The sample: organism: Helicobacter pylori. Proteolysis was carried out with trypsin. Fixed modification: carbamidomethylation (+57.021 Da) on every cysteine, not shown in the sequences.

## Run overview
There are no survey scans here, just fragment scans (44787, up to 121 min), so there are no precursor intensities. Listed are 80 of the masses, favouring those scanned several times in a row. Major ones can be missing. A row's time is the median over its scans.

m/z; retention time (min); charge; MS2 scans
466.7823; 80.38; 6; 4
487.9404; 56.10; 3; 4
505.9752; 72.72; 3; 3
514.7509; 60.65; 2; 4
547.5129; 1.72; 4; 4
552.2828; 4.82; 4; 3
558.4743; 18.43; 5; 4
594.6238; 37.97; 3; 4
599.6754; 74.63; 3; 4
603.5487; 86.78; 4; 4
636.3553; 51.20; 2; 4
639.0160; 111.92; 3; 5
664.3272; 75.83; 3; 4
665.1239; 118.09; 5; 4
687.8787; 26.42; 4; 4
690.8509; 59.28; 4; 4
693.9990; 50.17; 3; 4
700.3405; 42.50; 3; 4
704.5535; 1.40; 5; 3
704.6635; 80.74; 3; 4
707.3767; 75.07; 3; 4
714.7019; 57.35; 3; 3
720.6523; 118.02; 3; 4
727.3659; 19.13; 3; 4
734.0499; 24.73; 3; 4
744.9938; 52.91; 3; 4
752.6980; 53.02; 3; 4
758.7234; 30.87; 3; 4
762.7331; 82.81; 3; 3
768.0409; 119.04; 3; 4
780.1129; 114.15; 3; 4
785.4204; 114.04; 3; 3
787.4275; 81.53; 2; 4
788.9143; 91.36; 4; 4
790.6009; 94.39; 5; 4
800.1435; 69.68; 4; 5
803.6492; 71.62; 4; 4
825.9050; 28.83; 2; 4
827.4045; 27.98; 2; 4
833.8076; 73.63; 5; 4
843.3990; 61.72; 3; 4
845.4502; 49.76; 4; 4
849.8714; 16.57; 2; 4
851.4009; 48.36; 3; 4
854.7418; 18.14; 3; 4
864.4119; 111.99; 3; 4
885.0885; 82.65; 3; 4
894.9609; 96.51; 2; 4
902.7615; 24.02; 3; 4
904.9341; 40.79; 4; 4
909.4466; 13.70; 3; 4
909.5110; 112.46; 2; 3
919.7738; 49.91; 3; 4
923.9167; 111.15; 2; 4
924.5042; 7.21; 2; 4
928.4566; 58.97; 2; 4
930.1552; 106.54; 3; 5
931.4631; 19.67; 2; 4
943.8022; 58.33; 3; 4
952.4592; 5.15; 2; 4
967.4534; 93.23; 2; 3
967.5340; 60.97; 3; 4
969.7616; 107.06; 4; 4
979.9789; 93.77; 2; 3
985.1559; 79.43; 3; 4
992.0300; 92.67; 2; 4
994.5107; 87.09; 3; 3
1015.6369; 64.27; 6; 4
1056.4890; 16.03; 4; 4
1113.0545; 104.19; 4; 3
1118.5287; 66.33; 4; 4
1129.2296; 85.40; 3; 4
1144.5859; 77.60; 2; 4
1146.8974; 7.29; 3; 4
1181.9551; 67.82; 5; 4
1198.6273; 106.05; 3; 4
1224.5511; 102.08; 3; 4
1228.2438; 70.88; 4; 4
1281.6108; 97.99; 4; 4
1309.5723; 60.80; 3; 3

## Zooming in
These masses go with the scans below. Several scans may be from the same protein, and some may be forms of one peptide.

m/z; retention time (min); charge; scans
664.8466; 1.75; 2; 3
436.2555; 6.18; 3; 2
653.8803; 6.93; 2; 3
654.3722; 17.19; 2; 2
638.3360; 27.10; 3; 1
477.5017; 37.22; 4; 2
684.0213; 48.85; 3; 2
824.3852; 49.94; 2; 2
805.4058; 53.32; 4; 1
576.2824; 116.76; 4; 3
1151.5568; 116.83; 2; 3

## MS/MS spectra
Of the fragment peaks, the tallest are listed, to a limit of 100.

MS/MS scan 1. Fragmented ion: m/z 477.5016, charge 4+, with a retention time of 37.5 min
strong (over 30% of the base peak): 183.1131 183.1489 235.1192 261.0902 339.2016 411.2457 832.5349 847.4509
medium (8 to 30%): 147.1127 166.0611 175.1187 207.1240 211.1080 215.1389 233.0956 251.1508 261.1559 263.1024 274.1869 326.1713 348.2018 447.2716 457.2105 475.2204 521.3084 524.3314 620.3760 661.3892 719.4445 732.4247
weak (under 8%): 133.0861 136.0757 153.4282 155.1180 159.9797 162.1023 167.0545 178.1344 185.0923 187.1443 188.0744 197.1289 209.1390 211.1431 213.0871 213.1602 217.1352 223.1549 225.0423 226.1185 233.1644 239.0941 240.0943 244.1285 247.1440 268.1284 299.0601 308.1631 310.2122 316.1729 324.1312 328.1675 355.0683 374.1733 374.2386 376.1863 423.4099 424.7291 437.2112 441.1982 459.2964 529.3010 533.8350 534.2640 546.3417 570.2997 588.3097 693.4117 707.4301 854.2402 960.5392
Explained peaks: 175.1187 [y1], 274.1869 [y2], 411.2457 [y3], 524.3314 [y4], 661.3892 [y5], 732.4247 [y6], 847.4509 [y7], 960.5392 [y8], 529.3010 [y9 2+], 261.0902 [b2], 374.1733 [b3], 475.2204 [b4], 588.3097 [b5], 457.2105 [b4-H2O], 570.2997 [b5-H2O], 233.0956 [a2], 324.1312 [internal DAH], 326.1713 [internal DPI], 376.1863 [internal LFD], 437.2112 [internal IDAH], 441.1982 [internal DPID], 534.2640 [internal PIDAH]
Plausible peptides:
* MEITLFDPIDAHLHVR 0.99
Source protein: Dihydroorotase (pyrC, Q9ZLQ0)

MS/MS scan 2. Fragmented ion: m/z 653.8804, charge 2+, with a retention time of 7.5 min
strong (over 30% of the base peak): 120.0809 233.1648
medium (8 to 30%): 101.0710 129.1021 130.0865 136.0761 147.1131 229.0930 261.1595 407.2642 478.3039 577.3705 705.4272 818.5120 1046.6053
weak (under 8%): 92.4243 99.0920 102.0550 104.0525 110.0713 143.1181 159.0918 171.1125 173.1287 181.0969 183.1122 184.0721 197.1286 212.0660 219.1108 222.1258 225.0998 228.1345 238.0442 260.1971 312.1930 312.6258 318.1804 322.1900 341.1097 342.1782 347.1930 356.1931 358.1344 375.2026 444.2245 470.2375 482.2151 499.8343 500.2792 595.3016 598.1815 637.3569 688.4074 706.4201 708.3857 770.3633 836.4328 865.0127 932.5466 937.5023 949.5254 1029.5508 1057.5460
Explained peaks: 147.1131 [y1], 260.1971 [y2], 407.2642 [y3], 478.3039 [y4], 577.3705 [y5], 705.4272 [y6], 818.5120 [y7], 932.5466 [y8], 1046.6053 [y9], 261.1595 [b2], 375.2026 [b3], 129.1021 [y1-H2O], 130.0865 [y1-NH3], 688.4074 [y6-NH3], 1029.5508 [b9-H2O], 233.1648 [a2], 143.1181 [internal VA-CO], 171.1125 [internal VA], 219.1108 [internal AF], 228.1345 [internal IN], 318.1804 [internal VAF], 342.1782 [internal INN], 356.1931 [internal NLQ], 470.2375 [internal NNLQ], 101.0710 [immonium Q], 120.0809 [immonium F], 706.4201 [y6 isotope]
Plausible peptides:
* FINNLQVAFLK 0.35
* FINNLQVAFIK 0.30
* FINNIQVAFLK 0.30
Leucine and isoleucine cannot be told apart here.
Source protein: Cag pathogenicity island protein (cagA, Q9RF16)
Apparently also in the isolation window: NNELQLLCFR, 2+, precursor 653.83. Ions: 229.0930 [b2], 322.1900 [y2], 358.1344 [b3], 482.2151 [y3], 595.3016 [y4], 708.3857 [y5], 836.4328 [y6], 949.5254 [y7]

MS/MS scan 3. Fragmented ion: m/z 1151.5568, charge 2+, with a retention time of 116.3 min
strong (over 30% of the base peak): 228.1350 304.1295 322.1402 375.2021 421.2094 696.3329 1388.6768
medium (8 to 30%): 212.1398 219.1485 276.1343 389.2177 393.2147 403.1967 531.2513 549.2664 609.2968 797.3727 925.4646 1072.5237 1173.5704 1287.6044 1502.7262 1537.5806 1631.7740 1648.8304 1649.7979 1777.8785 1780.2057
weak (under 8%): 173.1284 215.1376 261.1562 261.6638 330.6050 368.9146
Explained peaks: 322.1402 [b3], 421.2094 [b4], 549.2664 [b5], 696.3329 [b6], 276.1343 [y2-H2O], 389.2177 [y3-H2O], 925.4646 [y8-H2O], 304.1295 [b3-H2O], 403.1967 [b4-H2O], 531.2513 [b5-H2O], 393.2147 [a4], 215.1376 [internal LT], 228.1350 [internal VQ], 261.1562 [internal FL], 375.2021 [internal FVQ]
Plausible peptides:
* SSFVQFLTNTFSTGSYQLM[Oxidation]K 0.60
Source protein: a variant or close relative of Cag pathogenicity island protein (cagA, Q9RF16), if the peptide is right

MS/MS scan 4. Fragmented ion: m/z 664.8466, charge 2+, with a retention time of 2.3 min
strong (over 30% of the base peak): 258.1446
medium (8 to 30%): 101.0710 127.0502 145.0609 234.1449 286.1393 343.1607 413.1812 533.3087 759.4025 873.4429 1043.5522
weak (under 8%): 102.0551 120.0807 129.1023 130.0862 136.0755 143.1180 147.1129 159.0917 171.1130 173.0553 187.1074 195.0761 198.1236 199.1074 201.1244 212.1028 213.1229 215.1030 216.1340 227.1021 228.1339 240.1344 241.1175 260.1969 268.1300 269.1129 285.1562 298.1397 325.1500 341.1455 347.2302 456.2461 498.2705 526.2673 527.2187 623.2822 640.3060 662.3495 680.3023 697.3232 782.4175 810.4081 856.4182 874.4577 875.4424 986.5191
Explained peaks: 147.1129 [y1], 234.1449 [y2], 347.2302 [y3], 533.3087 [y4], 662.3495 [y5], 759.4025 [y6], 873.4429 [y7], 343.1607 [b3], 456.2461 [b4], 129.1023 [y1-H2O], 130.0862 [y1-NH3], 216.1340 [y2-H2O], 856.4182 [y7-NH3], 325.1500 [b3-H2O], 201.1244 [a2], 341.1455 [internal NPE], 413.1812 [internal PEW], 526.2673 [internal PEWI], 527.2187 [internal NPEW], 102.0551 [immonium E], 159.0917 [immonium W], 874.4577 [y7 isotope]
Plausible peptides:
* DLNINPEWISK 0.99
Source protein: a variant or close relative of Cag pathogenicity island protein (cagA, Q9RF16)

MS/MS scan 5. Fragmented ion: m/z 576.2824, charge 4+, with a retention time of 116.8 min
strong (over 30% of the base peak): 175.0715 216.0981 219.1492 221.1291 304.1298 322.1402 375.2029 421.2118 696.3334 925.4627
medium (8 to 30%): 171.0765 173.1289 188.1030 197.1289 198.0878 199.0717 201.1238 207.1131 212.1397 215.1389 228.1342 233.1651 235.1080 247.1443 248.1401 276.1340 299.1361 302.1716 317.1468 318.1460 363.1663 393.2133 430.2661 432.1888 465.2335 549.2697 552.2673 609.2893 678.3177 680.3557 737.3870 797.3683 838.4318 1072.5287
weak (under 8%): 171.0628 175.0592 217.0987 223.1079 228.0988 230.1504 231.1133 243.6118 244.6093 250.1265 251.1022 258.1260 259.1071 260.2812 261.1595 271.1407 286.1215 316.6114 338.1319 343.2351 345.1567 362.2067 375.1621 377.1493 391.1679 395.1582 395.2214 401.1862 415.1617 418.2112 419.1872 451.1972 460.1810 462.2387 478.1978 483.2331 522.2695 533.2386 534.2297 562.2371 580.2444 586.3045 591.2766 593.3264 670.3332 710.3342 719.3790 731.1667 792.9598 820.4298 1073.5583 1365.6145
Explained peaks: 175.0715 [b2], 322.1402 [b3], 421.2118 [b4], 549.2697 [b5], 696.3334 [b6], 230.1504 [y2-CH4SO], 276.1340 [y2-H2O], 343.2351 [y3-CH4SO], 925.4627 [y8-H2O], 304.1298 [b3-H2O], 678.3177 [b6-H2O], 393.2133 [a4], 299.1361 [internal TNT-H2O], 317.1468 [internal TNT], 345.1567 [internal NTF-H2O], 362.2067 [internal FLT], 363.1663 [internal NTF], 375.2029 [internal FVQ], 462.2387 [internal SFVQ], 522.2695 [internal FVQF]
Plausible peptides:
* SSFVQFLTNTFSTGSYQLM[Oxidation]K 0.90
Source protein: a variant or close relative of Cag pathogenicity island protein (cagA, Q9RF16)

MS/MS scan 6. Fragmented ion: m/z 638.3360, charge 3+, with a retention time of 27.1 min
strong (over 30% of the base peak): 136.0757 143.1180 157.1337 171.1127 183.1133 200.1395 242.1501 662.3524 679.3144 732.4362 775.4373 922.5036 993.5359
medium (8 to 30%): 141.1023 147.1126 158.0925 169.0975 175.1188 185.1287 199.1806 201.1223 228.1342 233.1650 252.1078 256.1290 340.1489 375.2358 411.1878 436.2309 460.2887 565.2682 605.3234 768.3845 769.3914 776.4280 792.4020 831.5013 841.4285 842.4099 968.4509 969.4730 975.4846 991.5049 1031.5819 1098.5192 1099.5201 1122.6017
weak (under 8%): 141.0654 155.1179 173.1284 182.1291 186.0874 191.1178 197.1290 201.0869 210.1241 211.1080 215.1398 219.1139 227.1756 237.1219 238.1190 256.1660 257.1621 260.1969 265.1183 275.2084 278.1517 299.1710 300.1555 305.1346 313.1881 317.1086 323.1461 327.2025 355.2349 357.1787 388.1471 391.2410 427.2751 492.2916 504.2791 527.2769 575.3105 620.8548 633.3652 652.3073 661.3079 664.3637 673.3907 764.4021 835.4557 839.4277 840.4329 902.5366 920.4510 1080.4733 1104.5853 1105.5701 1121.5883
Explained peaks: 147.1126 [y1], 275.2084 [y2], 460.2887 [y4], 575.3105 [y5], 662.3524 [y6], 775.4373 [y7], 922.5036 [y8], 993.5359 [y9], 1121.5883 [y10], 252.1078 [b2], 323.1461 [b3], 436.2309 [b4], 565.2682 [b5], 679.3144 [b6], 792.4020 [b7], 920.4510 [b8], 991.5049 [b9], 1104.5853 [y10-NH3], 305.1346 [b3-H2O], 661.3079 [b6-H2O], 764.4021 [a7], 299.1710 [internal NAL], 313.1881 [internal LQA], 317.1086 [internal SDN], 357.1787 [internal LEN], 388.1471 [internal SDNA], 776.4280 [y7 isotope], 1105.5701 [y10-NH3 isotope]
Plausible peptides:
* HNALENLQAFISDNAKK 0.99
Source protein: Dihydroorotase (pyrC, Q9ZLQ0)

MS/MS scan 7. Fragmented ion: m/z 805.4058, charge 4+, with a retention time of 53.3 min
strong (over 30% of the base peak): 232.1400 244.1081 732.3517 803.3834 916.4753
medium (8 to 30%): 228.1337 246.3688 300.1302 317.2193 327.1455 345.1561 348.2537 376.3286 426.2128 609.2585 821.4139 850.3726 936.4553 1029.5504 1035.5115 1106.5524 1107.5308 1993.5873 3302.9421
Explained peaks: 317.2193 [y3], 732.3517 [y7], 803.3834 [y8], 916.4753 [y9], 1029.5504 [y10], 228.1337 [internal IN], 300.1302 [internal QGN]
Plausible peptides:
* DQQGNNVATLINAHLNNDSGLIIAGNEDGIK 0.60
Source protein: a variant or close relative of Cag pathogenicity island protein (cagA, Q9RF16), if the peptide is right

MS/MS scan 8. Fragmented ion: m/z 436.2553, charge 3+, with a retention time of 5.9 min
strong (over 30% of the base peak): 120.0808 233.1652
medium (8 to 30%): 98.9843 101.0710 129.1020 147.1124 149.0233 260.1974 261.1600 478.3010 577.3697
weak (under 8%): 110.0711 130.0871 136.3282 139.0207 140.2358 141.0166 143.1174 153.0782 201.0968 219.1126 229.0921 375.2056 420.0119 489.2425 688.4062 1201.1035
Explained peaks: 147.1124 [y1], 260.1974 [y2], 478.3010 [y4], 577.3697 [y5], 261.1600 [b2], 375.2056 [b3], 489.2425 [b4], 129.1020 [y1-H2O], 130.0871 [y1-NH3], 688.4062 [y6-NH3], 233.1652 [a2], 201.0968 [internal NN-CO], 219.1126 [internal AF], 229.0921 [internal NN], 101.0710 [immonium Q], 120.0808 [immonium F]
Plausible peptides:
* FINNLQVAFLK 0.35
* FINNLQVAFIK 0.30
* FINNIQVAFLK 0.30
Leucine and isoleucine cannot be told apart here.
Source protein: Cag pathogenicity island protein (cagA, Q9RF16)

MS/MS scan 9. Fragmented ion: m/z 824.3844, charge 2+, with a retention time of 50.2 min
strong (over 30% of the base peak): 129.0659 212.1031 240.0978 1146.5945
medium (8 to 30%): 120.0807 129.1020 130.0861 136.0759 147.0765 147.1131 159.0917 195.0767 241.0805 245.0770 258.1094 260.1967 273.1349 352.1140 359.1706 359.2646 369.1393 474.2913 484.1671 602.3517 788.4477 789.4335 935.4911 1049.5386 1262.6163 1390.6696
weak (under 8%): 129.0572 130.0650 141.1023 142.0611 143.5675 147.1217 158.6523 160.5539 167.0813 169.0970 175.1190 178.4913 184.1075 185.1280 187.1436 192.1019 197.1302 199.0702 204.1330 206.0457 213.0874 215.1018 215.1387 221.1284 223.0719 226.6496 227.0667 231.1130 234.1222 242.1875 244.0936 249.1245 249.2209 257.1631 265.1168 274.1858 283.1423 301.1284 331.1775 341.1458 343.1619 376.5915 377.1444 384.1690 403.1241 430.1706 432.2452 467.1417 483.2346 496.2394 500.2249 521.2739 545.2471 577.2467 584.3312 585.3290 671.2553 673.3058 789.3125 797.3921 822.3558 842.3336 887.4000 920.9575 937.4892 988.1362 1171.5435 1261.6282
Explained peaks: 147.1131 [y1], 260.1967 [y2], 359.2646 [y3], 474.2913 [y4], 602.3517 [y5], 935.4911 [y7], 1049.5386 [y8], 1146.5945 [y9], 1261.6282 [y10], 1390.6696 [y11], 258.1094 [b2], 129.1020 [y1-H2O], 130.0861 [y1-NH3], 242.1875 [y2-H2O], 584.3312 [y5-H2O], 585.3290 [y5-NH3], 240.0978 [b2-H2O], 241.0805 [b2-NH3], 369.1393 [b3-H2O], 484.1671 [b4-H2O], 842.3336 [b7-H2O], 184.1075 [internal PN-CO], 212.1031 [internal PN], 213.0874 [internal DP], 215.1018 [internal DV], 227.0667 [internal ED-H2O], 244.0936 [internal QD], 245.0770 [internal ED], 343.1619 [internal QDV], 359.1706 [internal PNF], 430.1706 [internal WQD], 545.2471 [internal PNFW], 577.2467 [internal FWQD], 673.3058 [internal PNFWQ], 120.0807 [immonium F], 159.0917 [immonium W]
Plausible peptides:
* EQEDPNFWQDVLK 0.99
Source protein: Peptide chain release factor 2 (prfB, P55999)

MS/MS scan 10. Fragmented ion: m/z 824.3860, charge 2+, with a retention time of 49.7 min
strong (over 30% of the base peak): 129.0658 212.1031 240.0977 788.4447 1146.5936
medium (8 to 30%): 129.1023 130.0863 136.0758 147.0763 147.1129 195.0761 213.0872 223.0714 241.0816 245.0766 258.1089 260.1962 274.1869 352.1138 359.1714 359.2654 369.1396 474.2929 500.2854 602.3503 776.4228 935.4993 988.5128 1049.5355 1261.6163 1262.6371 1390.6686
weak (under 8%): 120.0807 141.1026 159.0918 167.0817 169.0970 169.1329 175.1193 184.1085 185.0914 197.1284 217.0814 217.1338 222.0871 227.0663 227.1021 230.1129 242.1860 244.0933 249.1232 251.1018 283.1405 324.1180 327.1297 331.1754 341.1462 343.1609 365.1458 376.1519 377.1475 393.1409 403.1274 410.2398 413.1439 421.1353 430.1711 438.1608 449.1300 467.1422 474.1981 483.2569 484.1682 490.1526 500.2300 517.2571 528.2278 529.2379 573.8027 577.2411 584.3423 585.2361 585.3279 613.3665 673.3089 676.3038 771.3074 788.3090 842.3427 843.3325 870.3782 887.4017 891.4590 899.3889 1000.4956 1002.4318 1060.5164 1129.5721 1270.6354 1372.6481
Same precursor as scan 9. Recurring here: scan 9's y3, y4, y5, y7, y8, y9, y10 and y11.
Explained peaks: 147.1129 [y1], 260.1962 [y2], 359.2654 [y3], 474.2929 [y4], 602.3503 [y5], 935.4993 [y7], 1049.5355 [y8], 1146.5936 [y9], 573.8027 [y9 2+], 1261.6163 [y10], 1390.6686 [y11], 258.1089 [b2], 129.1023 [y1-H2O], 130.0863 [y1-NH3], 242.1860 [y2-H2O], 584.3423 [y5-H2O], 585.3279 [y5-NH3], 1129.5721 [y9-NH3], 1372.6481 [y11-H2O], 240.0977 [b2-H2O], 241.0816 [b2-NH3], 369.1396 [b3-H2O], 484.1682 [b4-H2O], 230.1129 [a2], 184.1085 [internal PN-CO], 185.0914 [internal DP-CO], 212.1031 [internal PN], 213.0872 [internal DP], 217.0814 [internal ED-CO], 227.0663 [internal ED-H2O], 244.0933 [internal QD], 245.0766 [internal ED], 327.1297 [internal DPN], 343.1609 [internal QDV], 359.1714 [internal PNF], 430.1711 [internal WQD], 474.1981 [internal DPNF], 529.2379 [internal WQDV], 577.2411 [internal FWQD], 673.3089 [internal PNFWQ], 120.0807 [immonium F], 159.0918 [immonium W], 1262.6371 [y10 isotope]
Plausible peptides:
* EQEDPNFWQDVLK 0.99
Source protein: Peptide chain release factor 2 (prfB, P55999)

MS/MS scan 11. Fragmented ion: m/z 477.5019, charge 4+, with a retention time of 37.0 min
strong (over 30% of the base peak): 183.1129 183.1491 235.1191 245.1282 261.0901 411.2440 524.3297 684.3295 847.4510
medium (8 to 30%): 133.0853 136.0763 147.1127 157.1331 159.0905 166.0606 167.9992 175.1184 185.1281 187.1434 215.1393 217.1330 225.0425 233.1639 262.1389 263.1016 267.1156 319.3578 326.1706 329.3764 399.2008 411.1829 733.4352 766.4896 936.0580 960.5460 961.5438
Same precursor as scan 1. Shared peaks include scan 1's b2, y1, y3, y4 and y7.
Explained peaks: 175.1184 [y1], 411.2440 [y3], 524.3297 [y4], 847.4510 [y7], 261.0901 [b2], 326.1706 [internal DPI]
Plausible peptides:
* MEITLFDPIDAHLHVR 0.90
Source protein: Dihydroorotase (pyrC, Q9ZLQ0)

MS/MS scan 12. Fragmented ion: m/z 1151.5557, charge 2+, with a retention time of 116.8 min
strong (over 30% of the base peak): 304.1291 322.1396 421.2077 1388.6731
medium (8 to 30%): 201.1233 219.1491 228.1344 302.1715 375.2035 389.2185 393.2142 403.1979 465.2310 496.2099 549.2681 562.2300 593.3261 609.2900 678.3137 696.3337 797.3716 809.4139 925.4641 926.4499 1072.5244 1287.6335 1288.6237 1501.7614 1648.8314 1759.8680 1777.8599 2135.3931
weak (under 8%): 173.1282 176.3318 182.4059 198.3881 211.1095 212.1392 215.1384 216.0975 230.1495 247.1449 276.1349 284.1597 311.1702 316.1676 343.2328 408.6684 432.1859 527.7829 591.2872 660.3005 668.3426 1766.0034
The same neutral mass as scan 5, in a different charge state and at about the same time. The peaks in common include scan 5's b3, b4, b5 and b6.
Explained peaks: 322.1396 [b3], 421.2077 [b4], 549.2681 [b5], 696.3337 [b6], 809.4139 [b7], 230.1495 [y2-CH4SO], 276.1349 [y2-H2O], 343.2328 [y3-CH4SO], 389.2185 [y3-H2O], 304.1291 [b3-H2O], 403.1979 [b4-H2O], 393.2142 [a4], 668.3426 [a6], 215.1384 [internal LT], 216.0975 [internal TN], 219.1491 [internal FV-CO], 228.1344 [internal VQ], 247.1449 [internal FV], 375.2035 [internal FVQ]
Plausible peptides:
* SSFVQFLTNTFSTGSYQLM[Oxidation]K 0.90
Source protein: a variant or close relative of Cag pathogenicity island protein (cagA, Q9RF16)

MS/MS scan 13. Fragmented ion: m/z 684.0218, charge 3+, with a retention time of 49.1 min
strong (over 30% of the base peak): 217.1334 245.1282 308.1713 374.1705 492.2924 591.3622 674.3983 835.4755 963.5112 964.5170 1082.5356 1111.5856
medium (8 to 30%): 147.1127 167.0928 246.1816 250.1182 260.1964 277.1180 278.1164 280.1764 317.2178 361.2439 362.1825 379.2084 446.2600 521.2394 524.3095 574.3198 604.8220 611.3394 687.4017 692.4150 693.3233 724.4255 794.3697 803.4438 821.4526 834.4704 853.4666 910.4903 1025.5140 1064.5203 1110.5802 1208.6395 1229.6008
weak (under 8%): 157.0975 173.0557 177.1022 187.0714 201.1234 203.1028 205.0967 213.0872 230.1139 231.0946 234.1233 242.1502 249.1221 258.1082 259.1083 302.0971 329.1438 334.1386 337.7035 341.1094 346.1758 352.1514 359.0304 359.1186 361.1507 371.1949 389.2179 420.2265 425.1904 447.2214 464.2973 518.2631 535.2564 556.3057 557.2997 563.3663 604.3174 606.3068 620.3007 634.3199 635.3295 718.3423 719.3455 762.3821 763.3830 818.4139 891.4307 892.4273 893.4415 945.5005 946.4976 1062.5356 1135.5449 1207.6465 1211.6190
Explained peaks: 147.1127 [y1], 260.1964 [y2], 361.2439 [y3], 524.3095 [y4], 611.3394 [y5], 724.4255 [y6], 853.4666 [y7], 910.4903 [y8], 308.1713 [b3], 379.2084 [b4], 492.2924 [b5], 591.3622 [b6], 692.4150 [b7], 821.4526 [b8], 763.3830 [b15 2+], 1064.5203 [y10-NH3], 606.3068 [y11-NH3 2+], 674.3983 [b7-H2O], 337.7035 [b7-H2O 2+], 803.4438 [b8-H2O], 167.0928 [a2], 280.1764 [a3], 464.2973 [a5], 563.3663 [a6], 334.1386 [internal EFG], 352.1514 [internal SYT]
Plausible peptides:
* GHLALVTEFGNGELSYTLK at M+1 0.90
Source protein: a variant or close relative of Cag pathogenicity island protein (cagA, Q9RF16)

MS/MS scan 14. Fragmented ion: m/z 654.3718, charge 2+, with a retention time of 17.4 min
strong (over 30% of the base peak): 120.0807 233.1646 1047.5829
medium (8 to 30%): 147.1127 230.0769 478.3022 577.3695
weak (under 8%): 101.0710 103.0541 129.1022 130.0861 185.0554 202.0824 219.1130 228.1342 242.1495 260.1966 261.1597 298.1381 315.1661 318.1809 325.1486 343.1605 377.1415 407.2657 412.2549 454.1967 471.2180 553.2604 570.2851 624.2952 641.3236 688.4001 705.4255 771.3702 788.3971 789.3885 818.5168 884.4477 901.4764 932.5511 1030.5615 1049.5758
Explained peaks: 147.1127 [y1], 260.1966 [y2], 407.2657 [y3], 478.3022 [y4], 577.3695 [y5], 705.4255 [y6], 818.5168 [y7], 932.5511 [y8], 1047.5829 [y9], 261.1597 [b2], 901.4764 [b8], 129.1022 [y1-H2O], 130.0861 [y1-NH3], 688.4001 [y6-NH3], 884.4477 [b8-NH3], 233.1646 [a2], 202.0824 [internal N[Deamidated]N-CO], 219.1130 [internal AF], 228.1342 [internal NL], 230.0769 [internal N[Deamidated]N], 242.1495 [internal LQ], 318.1809 [internal VAF], 343.1605 [internal IN[Deamidated]N], 412.2549 [internal LQVA], 471.2180 [internal N[Deamidated]NLQ], 101.0710 [immonium Q], 120.0807 [immonium F]
Plausible peptides:
* FIN[Deamidated]NLQVAFLK 0.30
* FIN[Deamidated]NLQVAFIK 0.30
* FIN[Deamidated]NIQVAFLK 0.30
Leucine and isoleucine cannot be told apart here.
Source protein: Cag pathogenicity island protein (cagA, Q9RF16)

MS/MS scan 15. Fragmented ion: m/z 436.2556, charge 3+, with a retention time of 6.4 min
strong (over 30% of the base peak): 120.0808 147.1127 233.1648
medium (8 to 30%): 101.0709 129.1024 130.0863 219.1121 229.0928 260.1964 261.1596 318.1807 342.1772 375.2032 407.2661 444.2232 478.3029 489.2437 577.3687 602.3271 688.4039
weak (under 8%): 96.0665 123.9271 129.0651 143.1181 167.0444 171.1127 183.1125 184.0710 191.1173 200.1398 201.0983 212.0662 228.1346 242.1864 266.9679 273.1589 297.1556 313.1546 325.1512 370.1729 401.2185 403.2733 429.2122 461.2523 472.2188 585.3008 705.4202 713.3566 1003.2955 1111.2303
Explained peaks: 147.1127 [y1], 260.1964 [y2], 407.2661 [y3], 478.3029 [y4], 577.3687 [y5], 705.4202 [y6], 261.1596 [b2], 375.2032 [b3], 489.2437 [b4], 602.3271 [b5], 129.1024 [y1-H2O], 130.0863 [y1-NH3], 242.1864 [y2-H2O], 688.4039 [y6-NH3], 472.2188 [b4-NH3], 585.3008 [b5-NH3], 713.3566 [b6-NH3], 233.1648 [a2], 461.2523 [a4], 143.1181 [internal VA-CO], 171.1127 [internal VA], 191.1173 [internal AF-CO], 200.1398 [internal IN-CO], 201.0983 [internal NN-CO], 219.1121 [internal AF], 228.1346 [internal IN], 229.0928 [internal NN], 318.1807 [internal VAF], 342.1772 [internal INN], 101.0709 [immonium Q], 120.0808 [immonium F]
Plausible peptides:
* FINNLQVAFLK 0.35
* FINNLQVAFIK 0.30
* FINNIQVAFLK 0.30
Leucine and isoleucine cannot be told apart here.
Source protein: Cag pathogenicity island protein (cagA, Q9RF16)

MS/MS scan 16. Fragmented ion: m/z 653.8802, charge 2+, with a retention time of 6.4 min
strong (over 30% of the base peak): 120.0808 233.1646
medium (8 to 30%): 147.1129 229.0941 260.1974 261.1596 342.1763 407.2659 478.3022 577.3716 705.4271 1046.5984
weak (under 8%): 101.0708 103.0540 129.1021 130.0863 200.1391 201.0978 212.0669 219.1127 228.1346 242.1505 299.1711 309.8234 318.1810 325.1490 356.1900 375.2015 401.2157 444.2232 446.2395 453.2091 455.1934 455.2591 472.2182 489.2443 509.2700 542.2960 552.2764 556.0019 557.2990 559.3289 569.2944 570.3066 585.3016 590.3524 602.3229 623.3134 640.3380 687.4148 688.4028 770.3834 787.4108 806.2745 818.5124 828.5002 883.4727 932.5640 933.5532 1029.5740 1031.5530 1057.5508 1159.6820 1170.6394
Explained peaks: 147.1129 [y1], 260.1974 [y2], 407.2659 [y3], 478.3022 [y4], 577.3716 [y5], 705.4271 [y6], 818.5124 [y7], 932.5640 [y8], 1046.5984 [y9], 1159.6820 [y10], 261.1596 [b2], 375.2015 [b3], 489.2443 [b4], 602.3229 [b5], 129.1021 [y1-H2O], 130.0863 [y1-NH3], 688.4028 [y6-NH3], 472.2182 [b4-NH3], 585.3016 [b5-NH3], 883.4727 [b8-NH3], 233.1646 [a2], 200.1391 [internal IN-CO], 201.0978 [internal NN-CO], 219.1127 [internal AF], 228.1346 [internal IN], 229.0941 [internal NN], 242.1505 [internal LQ], 299.1711 [internal QVA], 318.1810 [internal VAF], 342.1763 [internal INN], 356.1900 [internal NLQ], 446.2395 [internal QVAF], 455.2591 [internal INNL], 101.0708 [immonium Q], 120.0808 [immonium F], 933.5532 [y8 isotope]
Plausible peptides:
* FINNLQVAFLK 0.35
* FINNLQVAFIK 0.30
* FINNIQVAFLK 0.30
Leucine and isoleucine cannot be told apart here.
Source protein: Cag pathogenicity island protein (cagA, Q9RF16)

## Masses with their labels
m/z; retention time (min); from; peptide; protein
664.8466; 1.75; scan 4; DLNINPEWISK; a variant or close relative of cagA
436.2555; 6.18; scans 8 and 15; FINNLQVAFLK (I or L uncertain); cagA
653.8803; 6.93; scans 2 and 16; FINNLQVAFLK (I or L uncertain); cagA
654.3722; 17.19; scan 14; FIN[Deamidated]NLQVAFLK (I or L uncertain); cagA
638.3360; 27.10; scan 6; HNALENLQAFISDNAKK; pyrC
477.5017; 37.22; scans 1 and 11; MEITLFDPIDAHLHVR; pyrC
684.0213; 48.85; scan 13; GHLALVTEFGNGELSYTLK at M+1; a variant or close relative of cagA
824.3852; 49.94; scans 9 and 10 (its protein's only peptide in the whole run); EQEDPNFWQDVLK; prfB (rests on one peptide)
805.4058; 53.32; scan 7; DQQGNNVATLINAHLNNDSGLIIAGNEDGIK (uncertain); a variant or close relative of cagA, if the peptide is right
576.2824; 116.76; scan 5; SSFVQFLTNTFSTGSYQLM[Oxidation]K; a variant or close relative of cagA
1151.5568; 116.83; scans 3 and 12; SSFVQFLTNTFSTGSYQLM[Oxidation]K; a variant or close relative of cagA

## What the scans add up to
- Scans 1, 6 and 11: 2 peptides of Dihydroorotase (pyrC, Q9ZLQ0). These scans cover residues 1-16 and 274-290 of its 339 residues.
- Scans 2, 4, 5, 8, 12, 13, 14, 15 and 16: 4 peptides of Cag pathogenicity island protein (cagA, Q9RF16) or of its close relatives. Scans 3 and 7 may belong here too.